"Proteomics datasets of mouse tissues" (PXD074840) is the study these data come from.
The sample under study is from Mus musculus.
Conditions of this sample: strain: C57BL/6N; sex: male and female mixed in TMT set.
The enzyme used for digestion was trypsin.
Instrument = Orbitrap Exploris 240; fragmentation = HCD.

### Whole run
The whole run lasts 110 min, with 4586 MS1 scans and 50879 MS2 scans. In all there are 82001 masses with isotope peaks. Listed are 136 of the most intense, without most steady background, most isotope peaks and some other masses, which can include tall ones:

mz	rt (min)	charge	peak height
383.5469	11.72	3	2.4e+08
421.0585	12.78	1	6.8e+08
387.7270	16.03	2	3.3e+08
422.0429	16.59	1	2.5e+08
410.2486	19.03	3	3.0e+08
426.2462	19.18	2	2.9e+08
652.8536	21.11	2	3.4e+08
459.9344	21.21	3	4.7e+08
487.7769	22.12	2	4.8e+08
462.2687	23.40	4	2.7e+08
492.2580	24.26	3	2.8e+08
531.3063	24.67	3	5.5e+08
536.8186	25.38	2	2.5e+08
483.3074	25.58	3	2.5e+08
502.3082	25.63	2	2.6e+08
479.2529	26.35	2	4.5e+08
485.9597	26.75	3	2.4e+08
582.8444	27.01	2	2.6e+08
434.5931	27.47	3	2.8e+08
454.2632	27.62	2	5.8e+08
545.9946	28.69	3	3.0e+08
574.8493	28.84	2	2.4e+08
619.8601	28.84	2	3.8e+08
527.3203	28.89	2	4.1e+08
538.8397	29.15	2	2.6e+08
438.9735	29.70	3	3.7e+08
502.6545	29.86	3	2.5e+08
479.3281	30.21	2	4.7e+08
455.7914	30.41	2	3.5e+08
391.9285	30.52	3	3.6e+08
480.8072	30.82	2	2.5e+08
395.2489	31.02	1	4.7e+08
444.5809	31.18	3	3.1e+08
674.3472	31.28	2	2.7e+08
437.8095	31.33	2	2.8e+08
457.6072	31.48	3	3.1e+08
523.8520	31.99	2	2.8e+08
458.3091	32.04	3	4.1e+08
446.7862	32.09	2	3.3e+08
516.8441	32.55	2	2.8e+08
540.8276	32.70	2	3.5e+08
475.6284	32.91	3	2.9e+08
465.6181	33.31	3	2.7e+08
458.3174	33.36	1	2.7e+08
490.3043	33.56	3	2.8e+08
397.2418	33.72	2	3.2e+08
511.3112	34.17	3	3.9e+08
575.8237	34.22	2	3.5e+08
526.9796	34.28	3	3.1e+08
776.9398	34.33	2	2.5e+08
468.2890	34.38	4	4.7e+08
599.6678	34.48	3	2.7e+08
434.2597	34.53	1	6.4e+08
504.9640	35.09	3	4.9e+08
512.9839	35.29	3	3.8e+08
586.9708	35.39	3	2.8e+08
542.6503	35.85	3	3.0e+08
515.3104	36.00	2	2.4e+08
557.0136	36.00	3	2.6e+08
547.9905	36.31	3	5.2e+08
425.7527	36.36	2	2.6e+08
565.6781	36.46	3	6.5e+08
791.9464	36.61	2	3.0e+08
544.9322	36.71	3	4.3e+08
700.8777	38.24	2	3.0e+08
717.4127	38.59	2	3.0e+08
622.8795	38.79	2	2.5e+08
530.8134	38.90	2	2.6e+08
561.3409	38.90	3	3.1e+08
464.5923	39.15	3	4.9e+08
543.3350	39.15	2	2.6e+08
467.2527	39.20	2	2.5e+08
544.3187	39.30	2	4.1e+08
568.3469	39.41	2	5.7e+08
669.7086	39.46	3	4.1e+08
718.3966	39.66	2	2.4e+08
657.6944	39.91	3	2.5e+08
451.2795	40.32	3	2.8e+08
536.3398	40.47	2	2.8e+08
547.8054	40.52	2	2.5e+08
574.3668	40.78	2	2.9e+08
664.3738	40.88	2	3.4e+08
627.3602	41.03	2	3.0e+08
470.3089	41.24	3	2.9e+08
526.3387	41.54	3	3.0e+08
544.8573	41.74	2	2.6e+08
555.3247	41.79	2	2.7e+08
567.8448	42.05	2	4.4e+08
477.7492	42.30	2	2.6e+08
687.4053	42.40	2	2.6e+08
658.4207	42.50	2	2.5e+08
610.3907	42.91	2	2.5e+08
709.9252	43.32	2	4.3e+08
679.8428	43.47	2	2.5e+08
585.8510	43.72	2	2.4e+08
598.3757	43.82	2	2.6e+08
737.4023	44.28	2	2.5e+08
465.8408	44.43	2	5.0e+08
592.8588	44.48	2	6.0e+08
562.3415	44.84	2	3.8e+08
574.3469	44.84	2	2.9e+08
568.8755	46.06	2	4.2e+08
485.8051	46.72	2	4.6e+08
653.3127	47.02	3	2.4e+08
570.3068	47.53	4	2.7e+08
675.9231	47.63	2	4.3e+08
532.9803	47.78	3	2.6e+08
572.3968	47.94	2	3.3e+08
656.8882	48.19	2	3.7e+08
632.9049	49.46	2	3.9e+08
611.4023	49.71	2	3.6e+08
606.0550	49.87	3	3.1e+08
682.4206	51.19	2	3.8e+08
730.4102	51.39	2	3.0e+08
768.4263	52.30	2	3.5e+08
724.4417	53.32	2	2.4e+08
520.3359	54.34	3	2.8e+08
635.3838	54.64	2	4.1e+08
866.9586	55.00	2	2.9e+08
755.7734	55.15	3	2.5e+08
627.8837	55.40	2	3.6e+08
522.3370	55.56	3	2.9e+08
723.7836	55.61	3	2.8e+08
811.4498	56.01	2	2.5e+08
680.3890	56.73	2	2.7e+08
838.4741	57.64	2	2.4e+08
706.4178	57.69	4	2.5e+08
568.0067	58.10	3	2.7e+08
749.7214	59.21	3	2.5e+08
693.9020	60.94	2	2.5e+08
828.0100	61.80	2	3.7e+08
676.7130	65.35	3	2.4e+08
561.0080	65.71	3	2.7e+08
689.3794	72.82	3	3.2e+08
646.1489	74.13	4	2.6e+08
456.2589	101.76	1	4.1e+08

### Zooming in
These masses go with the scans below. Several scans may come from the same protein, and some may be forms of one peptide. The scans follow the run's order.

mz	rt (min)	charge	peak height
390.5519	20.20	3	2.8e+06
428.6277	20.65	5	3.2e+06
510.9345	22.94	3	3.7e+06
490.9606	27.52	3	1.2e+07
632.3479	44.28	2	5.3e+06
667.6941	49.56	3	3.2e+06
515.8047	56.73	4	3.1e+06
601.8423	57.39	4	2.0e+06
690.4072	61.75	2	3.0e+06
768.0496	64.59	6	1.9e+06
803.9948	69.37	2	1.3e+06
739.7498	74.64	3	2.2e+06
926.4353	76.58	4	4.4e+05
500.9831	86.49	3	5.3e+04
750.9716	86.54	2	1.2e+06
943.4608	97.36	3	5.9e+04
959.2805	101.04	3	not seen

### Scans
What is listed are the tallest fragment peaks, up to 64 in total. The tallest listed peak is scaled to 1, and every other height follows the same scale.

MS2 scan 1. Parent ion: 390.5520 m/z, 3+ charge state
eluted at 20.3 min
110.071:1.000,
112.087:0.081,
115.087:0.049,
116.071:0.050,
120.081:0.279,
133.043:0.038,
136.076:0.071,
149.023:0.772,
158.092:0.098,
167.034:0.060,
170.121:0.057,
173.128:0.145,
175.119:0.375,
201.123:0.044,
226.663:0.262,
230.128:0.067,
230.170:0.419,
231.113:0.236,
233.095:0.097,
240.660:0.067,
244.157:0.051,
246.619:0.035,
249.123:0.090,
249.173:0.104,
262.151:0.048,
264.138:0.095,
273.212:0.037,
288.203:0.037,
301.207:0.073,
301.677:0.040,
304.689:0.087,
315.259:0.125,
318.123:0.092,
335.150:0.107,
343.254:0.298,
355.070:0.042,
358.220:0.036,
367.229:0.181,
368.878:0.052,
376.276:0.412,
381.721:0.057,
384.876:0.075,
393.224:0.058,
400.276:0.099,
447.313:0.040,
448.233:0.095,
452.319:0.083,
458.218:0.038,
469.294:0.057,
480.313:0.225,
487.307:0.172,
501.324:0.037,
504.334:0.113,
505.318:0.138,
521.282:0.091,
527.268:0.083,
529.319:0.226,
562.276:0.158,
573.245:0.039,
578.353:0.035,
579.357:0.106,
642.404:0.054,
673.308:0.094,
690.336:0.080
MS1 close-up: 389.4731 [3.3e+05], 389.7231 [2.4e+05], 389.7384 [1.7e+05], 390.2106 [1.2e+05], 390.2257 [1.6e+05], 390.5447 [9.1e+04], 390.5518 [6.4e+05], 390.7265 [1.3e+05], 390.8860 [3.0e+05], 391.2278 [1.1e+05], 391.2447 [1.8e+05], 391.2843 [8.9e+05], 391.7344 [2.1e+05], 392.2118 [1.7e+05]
Fragment assignments:
175.119,y1 +R
335.150,y2 +C(cam)
448.233,y3 +I
562.276,y4 +N
690.336,y5 +Q
343.254,b1 +(tmt)-L
480.313,b2 +H
240.660,b2(2+)
304.689,b3(2+) +Q
158.092,y1-NH3
318.123,y2-NH3
673.308,y5-NH3
315.259,a1
452.319,a2
384.876,precursor-NH3(3+)
110.071,Imm-H
112.087,Imm-R-NH3
133.043,Imm-C(cam)
230.170,intact tag
Match: (tmt)-LHQNIC(cam)R - 99%
From: Phenylalanine--tRNA ligase beta subunit (Farsb, Q9WUA2)

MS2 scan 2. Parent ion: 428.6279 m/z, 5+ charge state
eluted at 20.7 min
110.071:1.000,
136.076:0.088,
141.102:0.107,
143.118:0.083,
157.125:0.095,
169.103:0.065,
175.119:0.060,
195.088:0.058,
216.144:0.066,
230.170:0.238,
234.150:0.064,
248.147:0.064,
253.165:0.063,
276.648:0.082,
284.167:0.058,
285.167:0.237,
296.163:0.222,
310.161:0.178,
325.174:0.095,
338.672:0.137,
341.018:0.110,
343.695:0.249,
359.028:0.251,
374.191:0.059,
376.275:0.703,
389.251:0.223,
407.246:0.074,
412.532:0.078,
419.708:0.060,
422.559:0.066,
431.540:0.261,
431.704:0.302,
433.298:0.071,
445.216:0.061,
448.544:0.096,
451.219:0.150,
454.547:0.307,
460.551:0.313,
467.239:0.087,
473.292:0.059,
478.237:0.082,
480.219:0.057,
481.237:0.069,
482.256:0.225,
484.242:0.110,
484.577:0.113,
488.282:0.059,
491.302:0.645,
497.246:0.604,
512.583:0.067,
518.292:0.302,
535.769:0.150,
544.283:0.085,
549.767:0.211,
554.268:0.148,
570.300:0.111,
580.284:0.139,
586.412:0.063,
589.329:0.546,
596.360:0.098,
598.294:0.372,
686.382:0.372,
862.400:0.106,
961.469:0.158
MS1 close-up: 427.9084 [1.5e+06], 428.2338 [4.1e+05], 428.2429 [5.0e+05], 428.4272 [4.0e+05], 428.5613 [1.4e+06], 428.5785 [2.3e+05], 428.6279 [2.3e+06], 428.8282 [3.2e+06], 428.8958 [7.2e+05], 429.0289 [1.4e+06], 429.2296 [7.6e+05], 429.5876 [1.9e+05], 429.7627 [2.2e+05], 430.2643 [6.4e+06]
Fragment assignments:
376.275,y1 +K(tmt)
491.302,y2 +D
482.256,b2 +(tmt)-HD
310.161,b3(2+) +H
338.672,b4(2+) +G
374.191,b5(2+) +A
862.400,b6 +D
431.704,b6(2+)
961.469,b7 +V
481.237,b7(2+)
549.767,b8(2+) +H
412.532,b9(3+) +H
431.540,b10(3+) +G
460.551,b11(3+) +S
512.583,b13(3+) +VG
473.292,y2-H2O
110.071,Imm-H
230.170,intact tag
Match: (tmt)-HDHGADVHHGSVGLDK(tmt) - 99%
From: Multiple coagulation factor deficiency protein 2 homolog (Mcfd2, Q8K5B2)

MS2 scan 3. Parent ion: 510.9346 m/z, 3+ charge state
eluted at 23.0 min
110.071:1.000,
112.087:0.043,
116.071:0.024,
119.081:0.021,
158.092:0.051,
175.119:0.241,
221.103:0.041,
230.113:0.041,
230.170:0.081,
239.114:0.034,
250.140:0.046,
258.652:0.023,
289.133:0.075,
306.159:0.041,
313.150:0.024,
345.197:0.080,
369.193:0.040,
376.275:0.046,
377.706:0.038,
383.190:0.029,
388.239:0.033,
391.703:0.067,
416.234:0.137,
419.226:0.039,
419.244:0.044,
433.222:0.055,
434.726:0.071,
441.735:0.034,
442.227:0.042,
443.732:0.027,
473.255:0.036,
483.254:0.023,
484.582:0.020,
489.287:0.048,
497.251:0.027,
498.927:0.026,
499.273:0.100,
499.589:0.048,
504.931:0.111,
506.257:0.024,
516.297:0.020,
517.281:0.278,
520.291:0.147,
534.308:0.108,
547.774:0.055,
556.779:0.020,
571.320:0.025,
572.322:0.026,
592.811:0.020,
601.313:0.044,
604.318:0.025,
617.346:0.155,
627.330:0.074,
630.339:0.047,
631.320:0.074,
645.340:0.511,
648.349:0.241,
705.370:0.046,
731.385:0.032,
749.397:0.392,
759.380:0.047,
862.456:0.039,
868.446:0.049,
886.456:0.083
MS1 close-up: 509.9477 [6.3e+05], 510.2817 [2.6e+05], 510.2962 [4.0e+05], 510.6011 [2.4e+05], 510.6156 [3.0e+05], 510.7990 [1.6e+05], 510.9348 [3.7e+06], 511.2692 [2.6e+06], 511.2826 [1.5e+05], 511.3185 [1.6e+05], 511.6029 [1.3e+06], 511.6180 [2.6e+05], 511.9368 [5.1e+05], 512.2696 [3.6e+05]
Fragment assignments:
175.119,y1 +R
306.159,y2 +M
419.244,y3 +L
520.291,y4 +T
648.349,y5 +Q
749.397,y6 +T
886.456,y7 +H
443.732,y7(2+)
345.197,b1 +(tmt)-D
416.234,b2 +A
517.281,b3 +T
645.340,b4 +Q
391.703,b5(2+) +H
442.227,b6(2+) +T
506.257,b7(2+) +Q
556.779,b8(2+) +T
158.092,y1-NH3
289.133,y2-NH3
630.339,y5-H2O
631.320,y5-NH3
731.385,y6-H2O
868.446,y7-H2O
434.726,y7-H2O(2+)
499.273,b3-H2O
627.330,b4-H2O
383.190,b5-NH3(2+)
433.222,b6-H2O(2+)
497.251,b7-H2O(2+)
547.774,b8-H2O(2+)
604.318,b9-H2O(2+)
388.239,a2
489.287,a3
617.346,a4
504.931,precursor-H2O(3+)
221.103,internal HT-H2O
230.113,internal TQ
239.114,internal HT
110.071,Imm-H
112.087,Imm-R-NH3
230.170,intact tag
Match: (tmt)-DATQHTQTLMR - 99%
From: Peroxisomal acyl-coenzyme A oxidase 2 (Acox2, Q9QXD1)

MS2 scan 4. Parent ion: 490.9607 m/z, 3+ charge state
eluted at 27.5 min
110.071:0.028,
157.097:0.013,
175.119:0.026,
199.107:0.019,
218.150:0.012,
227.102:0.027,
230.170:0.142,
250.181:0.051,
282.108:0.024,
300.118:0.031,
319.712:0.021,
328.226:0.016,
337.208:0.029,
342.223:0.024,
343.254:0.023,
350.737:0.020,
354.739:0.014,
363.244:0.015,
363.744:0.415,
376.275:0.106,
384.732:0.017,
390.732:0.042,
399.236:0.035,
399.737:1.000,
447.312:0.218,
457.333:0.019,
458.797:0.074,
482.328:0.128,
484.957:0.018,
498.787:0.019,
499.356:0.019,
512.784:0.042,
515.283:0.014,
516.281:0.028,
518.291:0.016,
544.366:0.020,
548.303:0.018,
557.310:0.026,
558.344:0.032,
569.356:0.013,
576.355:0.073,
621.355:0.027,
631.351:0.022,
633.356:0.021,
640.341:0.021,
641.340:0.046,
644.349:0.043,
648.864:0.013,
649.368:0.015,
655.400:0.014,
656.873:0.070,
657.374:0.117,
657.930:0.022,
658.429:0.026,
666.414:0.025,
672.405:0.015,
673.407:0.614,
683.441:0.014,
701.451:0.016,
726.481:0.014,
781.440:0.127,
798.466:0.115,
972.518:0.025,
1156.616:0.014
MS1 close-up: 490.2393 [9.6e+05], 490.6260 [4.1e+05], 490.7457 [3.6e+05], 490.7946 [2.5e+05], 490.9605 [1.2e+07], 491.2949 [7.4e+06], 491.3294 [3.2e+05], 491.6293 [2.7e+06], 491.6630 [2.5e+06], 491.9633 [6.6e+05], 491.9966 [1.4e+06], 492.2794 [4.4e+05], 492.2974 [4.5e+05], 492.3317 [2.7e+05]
Fragment assignments:
376.275,y1 +K(tmt)
447.312,y2 +A
576.355,y3 +E
673.407,y4 +P
337.208,y4(2+)
972.518,y7 +PSD
343.254,b1 +(tmt)-L
499.356,b2 +R
250.181,b2(2+)
683.441,b4 +PS
342.223,b4(2+)
798.466,b5 +D
399.737,b5(2+)
512.784,b7(2+) +PE
548.303,b8(2+) +A
558.344,y3-H2O
655.400,y4-H2O
482.328,b2-NH3
666.414,b4-NH3
781.440,b5-NH3
390.732,b5-H2O(2+)
484.957,precursor-H2O(3+)
199.107,internal PE-CO
227.102,internal PE
282.108,internal PSD-H2O
300.118,internal PSD
230.170,intact tag
Match: (tmt)-LRPSDPEAK(tmt) - 99%
From: Peroxisomal acyl-coenzyme A oxidase 2 (Acox2, Q9QXD1)

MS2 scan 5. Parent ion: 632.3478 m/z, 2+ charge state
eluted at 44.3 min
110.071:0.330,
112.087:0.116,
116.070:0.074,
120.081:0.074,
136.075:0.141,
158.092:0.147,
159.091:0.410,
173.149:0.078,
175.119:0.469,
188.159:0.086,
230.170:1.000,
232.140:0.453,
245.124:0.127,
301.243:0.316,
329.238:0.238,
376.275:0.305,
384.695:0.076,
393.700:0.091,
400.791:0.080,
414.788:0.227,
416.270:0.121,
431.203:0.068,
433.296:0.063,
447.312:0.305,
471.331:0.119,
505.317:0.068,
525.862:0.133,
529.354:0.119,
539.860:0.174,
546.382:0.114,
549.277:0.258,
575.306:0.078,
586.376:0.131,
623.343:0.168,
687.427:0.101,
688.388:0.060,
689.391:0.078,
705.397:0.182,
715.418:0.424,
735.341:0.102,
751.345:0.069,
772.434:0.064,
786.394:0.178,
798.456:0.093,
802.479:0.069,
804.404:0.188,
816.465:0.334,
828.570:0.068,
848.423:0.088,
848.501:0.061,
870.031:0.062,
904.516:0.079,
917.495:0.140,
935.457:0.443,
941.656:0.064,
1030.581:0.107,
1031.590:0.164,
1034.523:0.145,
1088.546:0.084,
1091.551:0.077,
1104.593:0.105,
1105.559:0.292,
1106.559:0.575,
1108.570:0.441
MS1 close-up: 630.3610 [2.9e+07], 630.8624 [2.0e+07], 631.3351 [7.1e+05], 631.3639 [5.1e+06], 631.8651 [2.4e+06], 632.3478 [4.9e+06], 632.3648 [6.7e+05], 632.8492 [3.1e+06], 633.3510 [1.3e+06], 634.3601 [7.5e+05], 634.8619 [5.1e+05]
Fragment assignments:
175.119,y1 +R
549.277,y4 +TWS
735.341,y6 +GE
848.423,y7 +L
935.457,y8 +S
329.238,b1 +(tmt)-V
416.270,b2 +S
529.354,b3 +L
586.376,b4 +G
715.418,b5 +E
816.465,b6 +T
158.092,y1-NH3
245.124,y2-NH3
431.203,y3-NH3
798.456,b6-H2O
301.243,a1
687.427,a5
623.343,precursor-H2O(2+)
112.087,Imm-R-NH3
159.091,Imm-W
230.170,intact tag
Match: (tmt)-VSLGETWSR - 99%
From: Peroxisomal acyl-coenzyme A oxidase 2 (Acox2, Q9QXD1)

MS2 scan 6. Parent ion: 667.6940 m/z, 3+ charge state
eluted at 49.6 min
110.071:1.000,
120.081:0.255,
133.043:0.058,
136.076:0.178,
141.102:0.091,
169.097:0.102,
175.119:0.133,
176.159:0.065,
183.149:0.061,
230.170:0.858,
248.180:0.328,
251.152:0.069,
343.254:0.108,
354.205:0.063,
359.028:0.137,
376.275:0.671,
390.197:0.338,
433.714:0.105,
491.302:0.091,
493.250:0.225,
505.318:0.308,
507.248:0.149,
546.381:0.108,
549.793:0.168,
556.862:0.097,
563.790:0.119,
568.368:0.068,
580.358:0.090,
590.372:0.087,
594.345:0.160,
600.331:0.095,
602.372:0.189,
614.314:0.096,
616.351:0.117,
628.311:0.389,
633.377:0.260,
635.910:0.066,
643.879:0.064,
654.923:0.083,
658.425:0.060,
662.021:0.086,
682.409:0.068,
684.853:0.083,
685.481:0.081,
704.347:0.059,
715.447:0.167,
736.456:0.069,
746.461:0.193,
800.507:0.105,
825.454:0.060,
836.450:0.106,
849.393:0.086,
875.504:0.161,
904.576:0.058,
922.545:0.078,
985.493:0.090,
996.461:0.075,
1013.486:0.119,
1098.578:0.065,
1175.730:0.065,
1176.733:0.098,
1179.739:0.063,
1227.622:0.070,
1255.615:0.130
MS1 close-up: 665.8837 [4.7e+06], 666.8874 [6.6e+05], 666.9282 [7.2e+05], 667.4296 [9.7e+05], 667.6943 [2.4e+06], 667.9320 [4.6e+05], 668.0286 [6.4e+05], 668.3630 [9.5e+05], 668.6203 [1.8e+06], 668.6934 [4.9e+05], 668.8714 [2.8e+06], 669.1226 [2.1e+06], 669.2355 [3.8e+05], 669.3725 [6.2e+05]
Fragment assignments:
376.275,y1 +K(tmt)
505.318,y2 +E
633.377,y3 +Q
746.461,y4 +L
875.504,y5 +E
251.152,b2(2+) +(tmt)-DR
390.197,b4(2+) +YD
433.714,b5(2+) +S
1013.486,b6 +F
507.248,b6(2+)
563.790,b7(2+) +I
1255.615,b8 +E
628.311,b8(2+)
684.853,b9(2+) +L
616.351,y3-NH3
849.393,b5-NH3
996.461,b6-NH3
985.493,a6
1227.622,a8
662.021,precursor-NH3(3+)
120.081,Imm-F
136.076,Imm-Y
230.170,intact tag
Match: (tmt)-DRYDSFIELQEK(tmt) - 99%
From: Phenylalanine--tRNA ligase beta subunit (Farsb, Q9WUA2)

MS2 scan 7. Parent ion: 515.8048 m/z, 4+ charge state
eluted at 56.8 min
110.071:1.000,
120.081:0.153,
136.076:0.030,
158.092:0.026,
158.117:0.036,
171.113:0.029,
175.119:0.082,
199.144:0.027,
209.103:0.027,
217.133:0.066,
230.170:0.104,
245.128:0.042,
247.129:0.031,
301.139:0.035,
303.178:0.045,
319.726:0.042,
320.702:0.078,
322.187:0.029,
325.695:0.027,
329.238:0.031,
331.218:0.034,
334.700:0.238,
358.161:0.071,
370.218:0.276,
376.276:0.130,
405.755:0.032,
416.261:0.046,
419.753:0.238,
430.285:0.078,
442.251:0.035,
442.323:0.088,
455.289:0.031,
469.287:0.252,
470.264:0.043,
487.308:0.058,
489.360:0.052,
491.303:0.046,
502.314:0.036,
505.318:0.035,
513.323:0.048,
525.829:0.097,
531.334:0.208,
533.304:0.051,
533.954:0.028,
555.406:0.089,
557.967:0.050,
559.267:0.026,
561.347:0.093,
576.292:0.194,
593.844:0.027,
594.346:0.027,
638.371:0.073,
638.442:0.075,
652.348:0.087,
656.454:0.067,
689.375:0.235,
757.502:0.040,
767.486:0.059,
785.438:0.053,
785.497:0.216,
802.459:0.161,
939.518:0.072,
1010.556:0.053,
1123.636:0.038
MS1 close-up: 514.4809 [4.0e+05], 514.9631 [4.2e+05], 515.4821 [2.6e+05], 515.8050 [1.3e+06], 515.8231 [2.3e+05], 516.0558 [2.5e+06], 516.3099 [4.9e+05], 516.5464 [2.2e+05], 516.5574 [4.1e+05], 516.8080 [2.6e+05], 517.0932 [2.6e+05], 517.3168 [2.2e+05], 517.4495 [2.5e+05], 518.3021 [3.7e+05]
Fragment assignments:
175.119,y1 +R
303.178,y3 +GA
416.261,y4 +L
576.292,y5 +C(cam)
689.375,y6 +I
802.459,y7 +L
939.518,y8 +H
470.264,y8(2+)
1010.556,y9 +A
1123.636,y10 +L
331.218,b1 +(tmt)-T
430.285,b2 +V
531.334,b3 +T
334.700,b4(2+) +H
370.218,b5(2+) +A
419.753,b6(2+) +V
469.287,b7(2+) +V
525.829,b8(2+) +L
561.347,b9(2+) +A
158.092,y1-NH3
559.267,y5-NH3
785.438,y7-NH3
513.323,b3-H2O
325.695,b4-H2O(2+)
171.113,internal AV
199.144,internal VV
209.103,internal HA
322.187,internal LAH
110.071,Imm-H
230.170,intact tag
Match: (tmt)-TVTHAVVLAHLIC(cam)LGAR - 99%
From: Peroxisomal acyl-coenzyme A oxidase 2 (Acox2, Q9QXD1)

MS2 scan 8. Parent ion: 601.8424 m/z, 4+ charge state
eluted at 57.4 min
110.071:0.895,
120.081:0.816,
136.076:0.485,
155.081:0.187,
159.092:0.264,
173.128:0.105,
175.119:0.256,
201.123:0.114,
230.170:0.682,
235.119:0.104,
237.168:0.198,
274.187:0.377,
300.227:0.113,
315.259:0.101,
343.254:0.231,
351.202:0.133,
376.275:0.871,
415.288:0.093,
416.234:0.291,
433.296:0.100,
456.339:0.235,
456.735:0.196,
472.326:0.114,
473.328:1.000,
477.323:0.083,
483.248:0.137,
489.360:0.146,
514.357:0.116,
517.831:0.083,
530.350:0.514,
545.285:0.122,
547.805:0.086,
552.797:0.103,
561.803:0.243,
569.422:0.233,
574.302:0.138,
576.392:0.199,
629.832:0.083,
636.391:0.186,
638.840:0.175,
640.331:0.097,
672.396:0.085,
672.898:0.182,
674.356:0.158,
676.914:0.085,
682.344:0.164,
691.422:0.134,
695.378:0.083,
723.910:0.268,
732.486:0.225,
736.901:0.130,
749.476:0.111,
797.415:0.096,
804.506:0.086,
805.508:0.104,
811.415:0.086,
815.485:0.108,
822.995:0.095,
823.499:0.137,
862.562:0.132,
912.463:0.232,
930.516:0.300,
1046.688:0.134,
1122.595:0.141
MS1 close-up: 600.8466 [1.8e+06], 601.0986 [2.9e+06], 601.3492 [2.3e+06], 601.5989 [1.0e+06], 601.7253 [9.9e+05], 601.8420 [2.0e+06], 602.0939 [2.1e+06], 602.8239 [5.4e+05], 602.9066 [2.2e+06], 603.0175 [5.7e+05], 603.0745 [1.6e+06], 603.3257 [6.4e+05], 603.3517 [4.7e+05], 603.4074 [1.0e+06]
Fragment assignments:
376.275,y1 +K(tmt)
473.328,y2 +P
237.168,y2(2+)
530.350,y3 +G
815.485,y6 +GDI
674.356,b4
811.415,b5 +H
912.463,b6 +T
456.735,b6(2+)
1122.595,b8 +PL
561.803,b8(2+)
638.840,b10(2+) +PG
695.378,b11(2+) +I
552.797,b8-H2O(2+)
629.832,b10-H2O(2+)
736.901,b12-H2O(2+)
110.071,Imm-H
230.170,intact tag
Match: (tmt)-SLEDHTPLPGITVGDIGPK(tmt) - 99%
From: Peroxisomal acyl-coenzyme A oxidase 2 (Acox2, Q9QXD1)

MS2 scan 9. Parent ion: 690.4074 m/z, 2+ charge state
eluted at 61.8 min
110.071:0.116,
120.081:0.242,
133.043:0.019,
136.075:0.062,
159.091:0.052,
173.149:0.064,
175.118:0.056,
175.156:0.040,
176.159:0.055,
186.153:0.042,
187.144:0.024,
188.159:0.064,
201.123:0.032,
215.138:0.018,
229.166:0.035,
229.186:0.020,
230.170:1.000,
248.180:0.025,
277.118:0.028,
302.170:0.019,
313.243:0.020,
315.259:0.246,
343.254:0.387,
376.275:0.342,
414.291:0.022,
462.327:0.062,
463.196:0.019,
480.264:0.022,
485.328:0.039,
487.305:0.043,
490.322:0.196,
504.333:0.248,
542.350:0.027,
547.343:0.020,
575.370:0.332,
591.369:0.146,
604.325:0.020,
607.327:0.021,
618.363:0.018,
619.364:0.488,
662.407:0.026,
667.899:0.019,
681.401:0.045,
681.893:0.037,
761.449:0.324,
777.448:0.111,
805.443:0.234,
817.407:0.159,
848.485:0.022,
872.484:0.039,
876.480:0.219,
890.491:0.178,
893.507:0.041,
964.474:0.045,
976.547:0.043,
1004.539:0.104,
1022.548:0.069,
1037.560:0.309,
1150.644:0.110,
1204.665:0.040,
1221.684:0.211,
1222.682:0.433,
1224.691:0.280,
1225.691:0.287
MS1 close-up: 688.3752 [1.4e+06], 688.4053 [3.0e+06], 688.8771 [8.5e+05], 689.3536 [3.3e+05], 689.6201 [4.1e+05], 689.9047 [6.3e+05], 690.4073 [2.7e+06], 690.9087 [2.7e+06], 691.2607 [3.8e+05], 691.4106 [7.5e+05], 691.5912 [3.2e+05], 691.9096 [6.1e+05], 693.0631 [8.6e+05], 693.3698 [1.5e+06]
Fragment assignments:
376.275,y1 +K(tmt)
504.333,y2 +Q
575.370,y3 +A
761.449,y4 +W
890.491,y5 +E
1037.560,y6 +F
343.254,b1 +(tmt)-L
490.322,b2 +F
619.364,b3 +E
805.443,b4 +W
876.480,b5 +A
1004.539,b6 +Q
487.305,y2-NH3
872.484,y5-H2O
315.259,a1
462.327,a2
591.369,a3
777.448,a4
848.485,a5
976.547,a6
681.401,precursor-H2O(2+)
681.893,precursor-NH3(2+)
277.118,internal FE
463.196,internal FEW
120.081,Imm-F
159.091,Imm-W
230.170,intact tag
Match: (tmt)-LFEWAQK(tmt) - 99%
From: Peroxisomal acyl-coenzyme A oxidase 2 (Acox2, Q9QXD1)

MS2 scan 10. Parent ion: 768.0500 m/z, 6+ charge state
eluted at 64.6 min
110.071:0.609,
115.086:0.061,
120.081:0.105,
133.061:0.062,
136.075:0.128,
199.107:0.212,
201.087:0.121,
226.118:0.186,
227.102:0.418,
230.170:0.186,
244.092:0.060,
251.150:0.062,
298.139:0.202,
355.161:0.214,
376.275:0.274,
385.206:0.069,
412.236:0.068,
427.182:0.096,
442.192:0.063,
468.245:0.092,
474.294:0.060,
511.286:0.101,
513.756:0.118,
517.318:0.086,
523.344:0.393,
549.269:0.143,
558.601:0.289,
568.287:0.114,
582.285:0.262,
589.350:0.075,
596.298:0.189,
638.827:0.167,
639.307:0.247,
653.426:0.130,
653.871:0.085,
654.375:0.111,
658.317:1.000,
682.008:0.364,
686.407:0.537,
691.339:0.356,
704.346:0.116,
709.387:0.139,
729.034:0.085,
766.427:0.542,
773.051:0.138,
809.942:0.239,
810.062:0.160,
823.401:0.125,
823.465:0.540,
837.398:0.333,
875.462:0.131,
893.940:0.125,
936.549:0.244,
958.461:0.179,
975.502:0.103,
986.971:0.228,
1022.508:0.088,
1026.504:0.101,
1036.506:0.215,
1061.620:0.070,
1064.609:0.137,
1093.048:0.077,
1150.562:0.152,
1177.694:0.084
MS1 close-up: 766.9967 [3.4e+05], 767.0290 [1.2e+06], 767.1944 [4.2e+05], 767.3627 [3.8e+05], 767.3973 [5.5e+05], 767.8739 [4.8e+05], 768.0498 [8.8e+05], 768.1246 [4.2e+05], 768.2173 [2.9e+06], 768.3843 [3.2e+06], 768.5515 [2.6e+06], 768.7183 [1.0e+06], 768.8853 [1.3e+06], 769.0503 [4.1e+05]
Fragment assignments:
376.275,y1 +K(tmt)
523.344,y2 +F
686.407,y3 +Y
823.465,y4 +H
412.236,y4(2+)
936.549,y5 +L
1064.609,y6 +Q
1177.694,y7 +L
589.350,y7(2+)
653.871,y8(2+) +E
766.427,y10(2+) +PQ
511.286,y10(3+)
809.942,y11(2+) +S
875.462,y12(2+) +M
975.502,y14(2+) +AE
517.318,b3 +(tmt)-STV
654.375,b4 +H
385.206,b5(2+) +D
1026.504,b7 +QE
513.756,b7(2+)
582.285,b8(2+) +H
638.827,b9(2+) +I
704.346,b10(2+) +M
837.398,b12(2+) +EH
558.601,b12(3+)
893.940,b13(2+) +L
596.298,b13(3+)
958.461,b14(2+) +E
639.307,b14(3+)
986.971,b15(2+) +G
658.317,b15(3+)
1036.506,b16(2+) +V
691.339,b16(3+)
1093.048,b17(2+) +I
729.034,b17(3+)
1150.562,b18(2+) +D
810.062,b19(3+) +Q
709.387,y9-NH3(2+)
199.107,internal PE-CO
201.087,internal EA
226.118,internal QP
227.102,internal PE
244.092,internal DQ
251.150,internal HI
298.139,internal PEA
355.161,internal QPE
427.182,internal PEAE
442.192,internal SPQE
468.245,internal PQEL
110.071,Imm-H
120.081,Imm-F
136.075,Imm-Y
230.170,intact tag
Match: (tmt)-STVHDQEHIMEHLEGVIDQPEAEMSPQELQLHYFK(tmt) - 99%
From: Multiple coagulation factor deficiency protein 2 homolog (Mcfd2, Q8K5B2)

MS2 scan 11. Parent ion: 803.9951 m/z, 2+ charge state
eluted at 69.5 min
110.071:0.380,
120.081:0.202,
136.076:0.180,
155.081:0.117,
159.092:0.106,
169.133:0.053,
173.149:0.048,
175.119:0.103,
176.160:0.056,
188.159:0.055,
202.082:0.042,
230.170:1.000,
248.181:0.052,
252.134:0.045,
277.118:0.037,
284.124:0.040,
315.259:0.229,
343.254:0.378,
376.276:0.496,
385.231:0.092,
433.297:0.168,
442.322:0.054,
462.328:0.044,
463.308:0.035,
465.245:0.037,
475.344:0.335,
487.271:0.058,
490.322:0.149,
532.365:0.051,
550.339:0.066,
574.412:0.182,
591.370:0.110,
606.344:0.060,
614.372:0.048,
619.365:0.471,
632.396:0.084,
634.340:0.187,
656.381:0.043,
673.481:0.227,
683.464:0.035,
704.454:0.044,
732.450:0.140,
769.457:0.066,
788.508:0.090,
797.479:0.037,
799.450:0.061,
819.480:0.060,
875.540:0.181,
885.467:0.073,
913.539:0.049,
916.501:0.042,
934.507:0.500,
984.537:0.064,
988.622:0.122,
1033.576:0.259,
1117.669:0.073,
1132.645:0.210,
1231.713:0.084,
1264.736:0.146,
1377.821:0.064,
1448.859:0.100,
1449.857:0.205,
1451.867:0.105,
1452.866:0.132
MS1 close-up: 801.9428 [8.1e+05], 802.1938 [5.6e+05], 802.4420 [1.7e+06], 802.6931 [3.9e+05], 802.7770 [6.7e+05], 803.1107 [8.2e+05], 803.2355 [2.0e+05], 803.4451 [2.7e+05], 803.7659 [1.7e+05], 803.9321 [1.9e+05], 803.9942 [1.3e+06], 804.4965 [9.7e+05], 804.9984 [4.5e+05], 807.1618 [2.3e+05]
Fragment assignments:
376.276,y1 +K(tmt)
475.344,y2 +V
574.412,y3 +V
673.481,y4 +V
788.508,y5 +D
875.540,y6 +S
988.622,y7 +I
1117.669,y8 +E
1264.736,y9 +F
343.254,b1 +(tmt)-L
490.322,b2 +F
619.365,b3 +E
732.450,b4 +I
819.480,b5 +S
934.507,b6 +D
1033.576,b7 +V
1132.645,b8 +V
1231.713,b9 +V
916.501,b6-H2O
315.259,a1
462.328,a2
591.370,a3
704.454,a4
277.118,internal FE
120.081,Imm-F
230.170,intact tag
Match: (tmt)-LFEISDVVVK(tmt) - 99%
From: Phenylalanine--tRNA ligase beta subunit (Farsb, Q9WUA2)

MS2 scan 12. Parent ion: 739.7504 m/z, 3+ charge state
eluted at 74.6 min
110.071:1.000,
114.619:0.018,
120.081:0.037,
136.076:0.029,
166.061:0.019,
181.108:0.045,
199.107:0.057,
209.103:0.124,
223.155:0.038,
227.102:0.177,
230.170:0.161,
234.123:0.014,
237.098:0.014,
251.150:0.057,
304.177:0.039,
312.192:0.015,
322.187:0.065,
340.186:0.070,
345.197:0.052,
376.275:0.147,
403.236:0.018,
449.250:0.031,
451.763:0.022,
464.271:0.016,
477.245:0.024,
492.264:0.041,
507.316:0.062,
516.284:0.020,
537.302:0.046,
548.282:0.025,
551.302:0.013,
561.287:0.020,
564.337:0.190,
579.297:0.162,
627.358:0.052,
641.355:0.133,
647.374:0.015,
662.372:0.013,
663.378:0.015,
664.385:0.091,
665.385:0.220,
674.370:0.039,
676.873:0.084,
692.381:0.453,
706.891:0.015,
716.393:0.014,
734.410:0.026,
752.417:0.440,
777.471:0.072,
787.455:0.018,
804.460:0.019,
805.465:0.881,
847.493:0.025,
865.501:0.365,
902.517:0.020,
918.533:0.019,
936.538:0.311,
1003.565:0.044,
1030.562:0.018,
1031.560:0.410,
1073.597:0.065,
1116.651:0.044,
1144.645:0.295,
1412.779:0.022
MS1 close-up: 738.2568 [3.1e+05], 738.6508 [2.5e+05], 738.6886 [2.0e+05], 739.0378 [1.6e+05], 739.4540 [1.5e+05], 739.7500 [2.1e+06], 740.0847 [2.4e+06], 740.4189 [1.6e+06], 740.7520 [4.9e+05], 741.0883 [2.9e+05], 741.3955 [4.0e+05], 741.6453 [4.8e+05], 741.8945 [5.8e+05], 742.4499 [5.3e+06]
Fragment assignments:
376.275,y1 +K(tmt)
507.316,y2 +M
564.337,y3 +G
665.385,y4 +T
752.417,y5 +S
865.501,y6 +L
936.538,y7 +A
1073.597,y8 +H
537.302,y8(2+)
1412.779,y11 +PEL
706.891,y11(2+)
345.197,b1 +(tmt)-D
492.264,b2 +F
579.297,b3 +S
692.381,b4 +L
805.465,b5 +L
902.517,b6 +P
1031.560,b7 +E
1144.645,b8 +L
641.355,b9(2+) +H
676.873,b10(2+) +A
647.374,y4-H2O
734.410,y5-H2O
847.493,y6-H2O
918.533,y7-H2O
561.287,b3-H2O
674.370,b4-H2O
787.455,b5-H2O
464.271,a2
551.302,a3
664.385,a4
777.471,a5
1003.565,a7
1116.651,a8
181.108,internal HA-CO
199.107,internal PE-CO
209.103,internal HA
223.155,internal LH-CO
227.102,internal PE
251.150,internal LH
322.187,internal LHA
340.186,internal LPE
477.245,internal PELH
548.282,internal PELHA
110.071,Imm-H
120.081,Imm-F
230.170,intact tag
Match: (tmt)-DFSLLPELHALSTGMK(tmt) - 99%
From: Peroxisomal acyl-coenzyme A oxidase 2 (Acox2, Q9QXD1)

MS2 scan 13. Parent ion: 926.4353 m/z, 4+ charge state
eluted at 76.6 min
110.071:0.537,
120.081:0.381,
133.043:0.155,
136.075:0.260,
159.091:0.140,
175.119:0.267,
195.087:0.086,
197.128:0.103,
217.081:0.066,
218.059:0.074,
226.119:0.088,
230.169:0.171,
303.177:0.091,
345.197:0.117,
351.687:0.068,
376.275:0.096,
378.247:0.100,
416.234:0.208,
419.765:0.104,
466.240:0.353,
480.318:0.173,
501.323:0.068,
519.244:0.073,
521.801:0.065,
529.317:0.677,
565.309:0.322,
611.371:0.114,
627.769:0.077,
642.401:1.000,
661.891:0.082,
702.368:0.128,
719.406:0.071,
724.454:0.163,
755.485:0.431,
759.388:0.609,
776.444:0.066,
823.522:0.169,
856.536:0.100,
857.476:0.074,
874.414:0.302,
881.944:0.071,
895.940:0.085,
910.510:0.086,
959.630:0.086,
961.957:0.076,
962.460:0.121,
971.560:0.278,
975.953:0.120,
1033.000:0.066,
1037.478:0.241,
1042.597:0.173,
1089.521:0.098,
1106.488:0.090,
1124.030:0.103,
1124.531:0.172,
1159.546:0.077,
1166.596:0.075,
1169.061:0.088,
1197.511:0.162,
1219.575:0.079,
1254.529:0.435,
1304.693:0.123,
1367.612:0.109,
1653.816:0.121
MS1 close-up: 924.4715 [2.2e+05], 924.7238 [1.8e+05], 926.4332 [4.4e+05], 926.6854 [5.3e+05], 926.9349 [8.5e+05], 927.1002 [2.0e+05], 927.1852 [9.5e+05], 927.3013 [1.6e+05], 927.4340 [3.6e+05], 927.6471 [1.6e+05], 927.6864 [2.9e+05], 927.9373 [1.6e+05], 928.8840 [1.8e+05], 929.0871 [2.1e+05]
Fragment assignments:
175.119,y1 +R
303.177,y2 +Q
466.240,y3 +Y
565.309,y4 +V
702.368,y5 +H
351.687,y5(2+)
759.388,y6 +G
874.414,y7 +D
1037.478,y8 +Y
519.244,y8(2+)
1197.511,y9 +C(cam)
1254.529,y10 +G
627.769,y10(2+)
1367.612,y11 +L
345.197,b1 +(tmt)-D
416.234,b2 +A
529.317,b3 +I
642.401,b4 +L
755.485,b5 +L
856.536,b6 +T
971.560,b7 +D
1042.597,b8 +A
1304.693,b10 +FD
1653.816,b13 +FSD
895.940,b14(2+) +H
975.953,b15(2+) +C(cam)
1089.521,b17(2+) +LN
1124.030,b18-H2O(2+)
1124.531,b18-NH3(2+)
1159.546,b19-H2O(2+)
501.323,a3
195.087,internal GH
217.081,internal TD
218.059,internal GC(cam)
110.071,Imm-H
120.081,Imm-F
133.043,Imm-C(cam)
136.075,Imm-Y
230.169,intact tag
Match: (tmt)-DAILLTDAFDFSDHC(cam)LNSALGC(cam)YDGHVYQR - 99%
From: Peroxisomal acyl-coenzyme A oxidase 2 (Acox2, Q9QXD1)
Another precursor seems to contribute: (tmt)-NPLGLVPVLENSQGHLVTESVITC(cam)EYLDEAYPEK(tmt)K(tmt) (5+, m/z 926.70): y1 376.275, b4 611.371, b5 724.454, b6 823.522, y4 959.630

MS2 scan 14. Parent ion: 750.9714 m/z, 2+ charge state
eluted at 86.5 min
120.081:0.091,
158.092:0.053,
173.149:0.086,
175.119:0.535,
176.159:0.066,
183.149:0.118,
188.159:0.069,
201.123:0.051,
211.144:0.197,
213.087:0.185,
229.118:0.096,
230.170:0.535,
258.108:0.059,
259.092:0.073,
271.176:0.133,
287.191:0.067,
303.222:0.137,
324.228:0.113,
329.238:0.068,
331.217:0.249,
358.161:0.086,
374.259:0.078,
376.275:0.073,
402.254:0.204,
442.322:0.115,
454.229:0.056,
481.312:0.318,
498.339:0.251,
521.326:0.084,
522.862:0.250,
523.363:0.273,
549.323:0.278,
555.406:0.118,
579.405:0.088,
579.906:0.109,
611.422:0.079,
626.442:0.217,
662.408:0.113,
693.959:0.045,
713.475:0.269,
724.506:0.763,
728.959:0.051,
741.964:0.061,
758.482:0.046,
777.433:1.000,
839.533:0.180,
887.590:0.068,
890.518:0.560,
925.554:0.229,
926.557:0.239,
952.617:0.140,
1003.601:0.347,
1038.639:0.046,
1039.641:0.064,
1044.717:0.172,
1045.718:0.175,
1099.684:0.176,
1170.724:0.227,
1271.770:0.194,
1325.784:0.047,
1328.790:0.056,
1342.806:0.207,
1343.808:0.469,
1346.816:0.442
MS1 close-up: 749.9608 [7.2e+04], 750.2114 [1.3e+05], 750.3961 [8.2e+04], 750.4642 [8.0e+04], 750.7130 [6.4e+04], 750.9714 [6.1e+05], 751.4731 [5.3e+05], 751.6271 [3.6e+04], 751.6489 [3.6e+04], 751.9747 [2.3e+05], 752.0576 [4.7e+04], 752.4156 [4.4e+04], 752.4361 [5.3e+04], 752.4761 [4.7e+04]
Fragment assignments:
175.119,y1 +R
498.339,y4 +PLI
611.422,y5 +L
724.506,y6 +L
839.533,y7 +D
952.617,y8 +L
1099.684,y9 +F
1170.724,y10 +A
331.217,b1 +(tmt)-T
402.254,b2 +A
549.323,b3 +F
662.408,b4 +L
777.433,b5 +D
890.518,b6 +L
1003.601,b7 +L
158.092,y1-NH3
271.176,y2-NH3
481.312,y4-NH3
303.222,a1
374.259,a2
521.326,a3
741.964,precursor-H2O(2+)
183.149,internal LP-CO
201.123,internal LD-CO
211.144,internal LP
229.118,internal LD
324.228,internal LLP
120.081,Imm-F
230.170,intact tag
Match: (tmt)-TAFLDLLPLIR - 99%
From: Peroxisomal acyl-coenzyme A oxidase 2 (Acox2, Q9QXD1)

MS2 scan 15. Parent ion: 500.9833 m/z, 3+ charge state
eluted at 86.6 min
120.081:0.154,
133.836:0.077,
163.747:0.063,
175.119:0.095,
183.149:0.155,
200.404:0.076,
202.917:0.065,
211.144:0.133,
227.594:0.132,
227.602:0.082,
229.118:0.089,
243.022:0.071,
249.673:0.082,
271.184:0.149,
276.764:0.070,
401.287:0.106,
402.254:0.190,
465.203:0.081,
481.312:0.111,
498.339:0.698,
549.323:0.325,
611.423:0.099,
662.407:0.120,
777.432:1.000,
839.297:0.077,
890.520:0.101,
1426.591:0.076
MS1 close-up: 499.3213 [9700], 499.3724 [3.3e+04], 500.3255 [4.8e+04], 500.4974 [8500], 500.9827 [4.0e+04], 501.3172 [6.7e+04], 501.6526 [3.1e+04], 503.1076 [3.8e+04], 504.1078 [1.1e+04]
Same neutral mass as scan 14, in a different charge state and at about the same time. The peaks in common include that scan's b2, b3, b4, b5, b6, y1, y4 and y5.
Fragment assignments:
175.119,y1 +R
401.287,y3 +LI
498.339,y4 +P
249.673,y4(2+)
611.423,y5 +L
402.254,b2 +(tmt)-TA
549.323,b3 +F
662.407,b4 +L
777.432,b5 +D
890.520,b6 +L
481.312,y4-NH3
183.149,internal LP-CO
211.144,internal LP
229.118,internal LD
120.081,Imm-F
Match: (tmt)-TAFLDLLPLIR - 99%
From: Peroxisomal acyl-coenzyme A oxidase 2 (Acox2, Q9QXD1)

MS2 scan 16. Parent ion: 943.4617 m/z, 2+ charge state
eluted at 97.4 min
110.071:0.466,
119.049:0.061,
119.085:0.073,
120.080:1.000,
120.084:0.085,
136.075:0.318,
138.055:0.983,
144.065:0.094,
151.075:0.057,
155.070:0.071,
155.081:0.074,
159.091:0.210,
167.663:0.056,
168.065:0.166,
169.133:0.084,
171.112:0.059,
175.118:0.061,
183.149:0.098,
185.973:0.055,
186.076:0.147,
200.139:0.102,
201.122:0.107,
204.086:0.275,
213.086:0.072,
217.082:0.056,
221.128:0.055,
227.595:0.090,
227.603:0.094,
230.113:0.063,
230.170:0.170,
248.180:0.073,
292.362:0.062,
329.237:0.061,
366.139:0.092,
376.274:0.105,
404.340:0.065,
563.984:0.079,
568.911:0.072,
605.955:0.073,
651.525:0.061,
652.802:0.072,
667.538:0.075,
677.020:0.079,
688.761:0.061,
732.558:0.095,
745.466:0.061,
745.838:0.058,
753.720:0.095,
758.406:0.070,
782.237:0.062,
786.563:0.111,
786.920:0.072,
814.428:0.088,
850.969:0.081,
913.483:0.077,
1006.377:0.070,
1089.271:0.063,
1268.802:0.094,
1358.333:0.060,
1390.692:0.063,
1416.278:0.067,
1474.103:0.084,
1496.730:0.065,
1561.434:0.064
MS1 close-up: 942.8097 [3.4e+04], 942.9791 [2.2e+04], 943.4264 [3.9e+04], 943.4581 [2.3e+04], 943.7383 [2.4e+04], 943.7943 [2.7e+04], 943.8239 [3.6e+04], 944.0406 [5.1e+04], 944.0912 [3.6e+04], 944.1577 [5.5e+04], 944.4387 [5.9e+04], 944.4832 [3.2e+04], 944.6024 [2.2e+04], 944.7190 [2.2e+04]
Fragment assignments: nothing assigned
Match: no reliable match

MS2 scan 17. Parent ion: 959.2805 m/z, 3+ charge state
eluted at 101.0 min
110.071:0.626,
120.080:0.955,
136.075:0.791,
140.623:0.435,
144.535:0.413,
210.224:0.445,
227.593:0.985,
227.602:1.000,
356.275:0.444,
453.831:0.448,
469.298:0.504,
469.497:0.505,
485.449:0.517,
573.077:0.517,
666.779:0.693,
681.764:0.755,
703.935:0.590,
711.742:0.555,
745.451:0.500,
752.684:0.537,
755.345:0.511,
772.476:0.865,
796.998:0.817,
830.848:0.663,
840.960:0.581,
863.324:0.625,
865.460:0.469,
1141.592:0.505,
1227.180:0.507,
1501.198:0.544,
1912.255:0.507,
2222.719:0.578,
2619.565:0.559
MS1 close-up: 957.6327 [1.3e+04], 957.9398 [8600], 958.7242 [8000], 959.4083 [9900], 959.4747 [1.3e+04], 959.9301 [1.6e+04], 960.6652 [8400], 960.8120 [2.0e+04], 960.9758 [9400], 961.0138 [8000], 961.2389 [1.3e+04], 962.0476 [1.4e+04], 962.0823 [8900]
Fragment assignments: nothing assigned
Match: none found

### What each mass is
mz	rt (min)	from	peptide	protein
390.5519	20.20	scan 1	(tmt)-LHQNIC(cam)R	Farsb
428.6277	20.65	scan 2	(tmt)-HDHGADVHHGSVGLDK(tmt)	Mcfd2
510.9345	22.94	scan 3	(tmt)-DATQHTQTLMR	Acox2
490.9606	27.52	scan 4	(tmt)-LRPSDPEAK(tmt)	Acox2
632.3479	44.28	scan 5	(tmt)-VSLGETWSR	Acox2
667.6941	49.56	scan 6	(tmt)-DRYDSFIELQEK(tmt)	Farsb
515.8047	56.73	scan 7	(tmt)-TVTHAVVLAHLIC(cam)LGAR	Acox2
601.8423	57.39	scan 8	(tmt)-SLEDHTPLPGITVGDIGPK(tmt)	Acox2
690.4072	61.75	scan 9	(tmt)-LFEWAQK(tmt)	Acox2
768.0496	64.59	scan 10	(tmt)-STVHDQEHIMEHLEGVIDQPEAEMSPQELQLHYFK(tmt)	Mcfd2
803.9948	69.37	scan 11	(tmt)-LFEISDVVVK(tmt)	Farsb
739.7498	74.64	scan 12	(tmt)-DFSLLPELHALSTGMK(tmt)	Acox2
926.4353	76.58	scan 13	(tmt)-DAILLTDAFDFSDHC(cam)LNSALGC(cam)YDGHVYQR	Acox2
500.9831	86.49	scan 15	(tmt)-TAFLDLLPLIR	Acox2
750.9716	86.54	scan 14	(tmt)-TAFLDLLPLIR	Acox2
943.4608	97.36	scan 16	unassigned	-
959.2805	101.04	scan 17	unassigned	-

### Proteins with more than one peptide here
- Scans 1, 6 and 11: 3 peptides of Phenylalanine--tRNA ligase beta subunit (Farsb, Q9WUA2). These scans cover residues 134-152 and 474-483 of its 589 residues.
- Scans 2 and 10: 2 peptides of Multiple coagulation factor deficiency protein 2 homolog (Mcfd2, Q8K5B2). These scans cover residues 27-77 of its 145 residues.
- Scans 3, 4, 5, 7, 8, 9, 12, 13, 14 and 15: 9 peptides of Peroxisomal acyl-coenzyme A oxidase 2 (Acox2, Q9QXD1). These scans cover residues 8-16, 198-214, 226-244, 328-336, 379-394, 513-523, 607-617 and 619-655 of its 681 residues.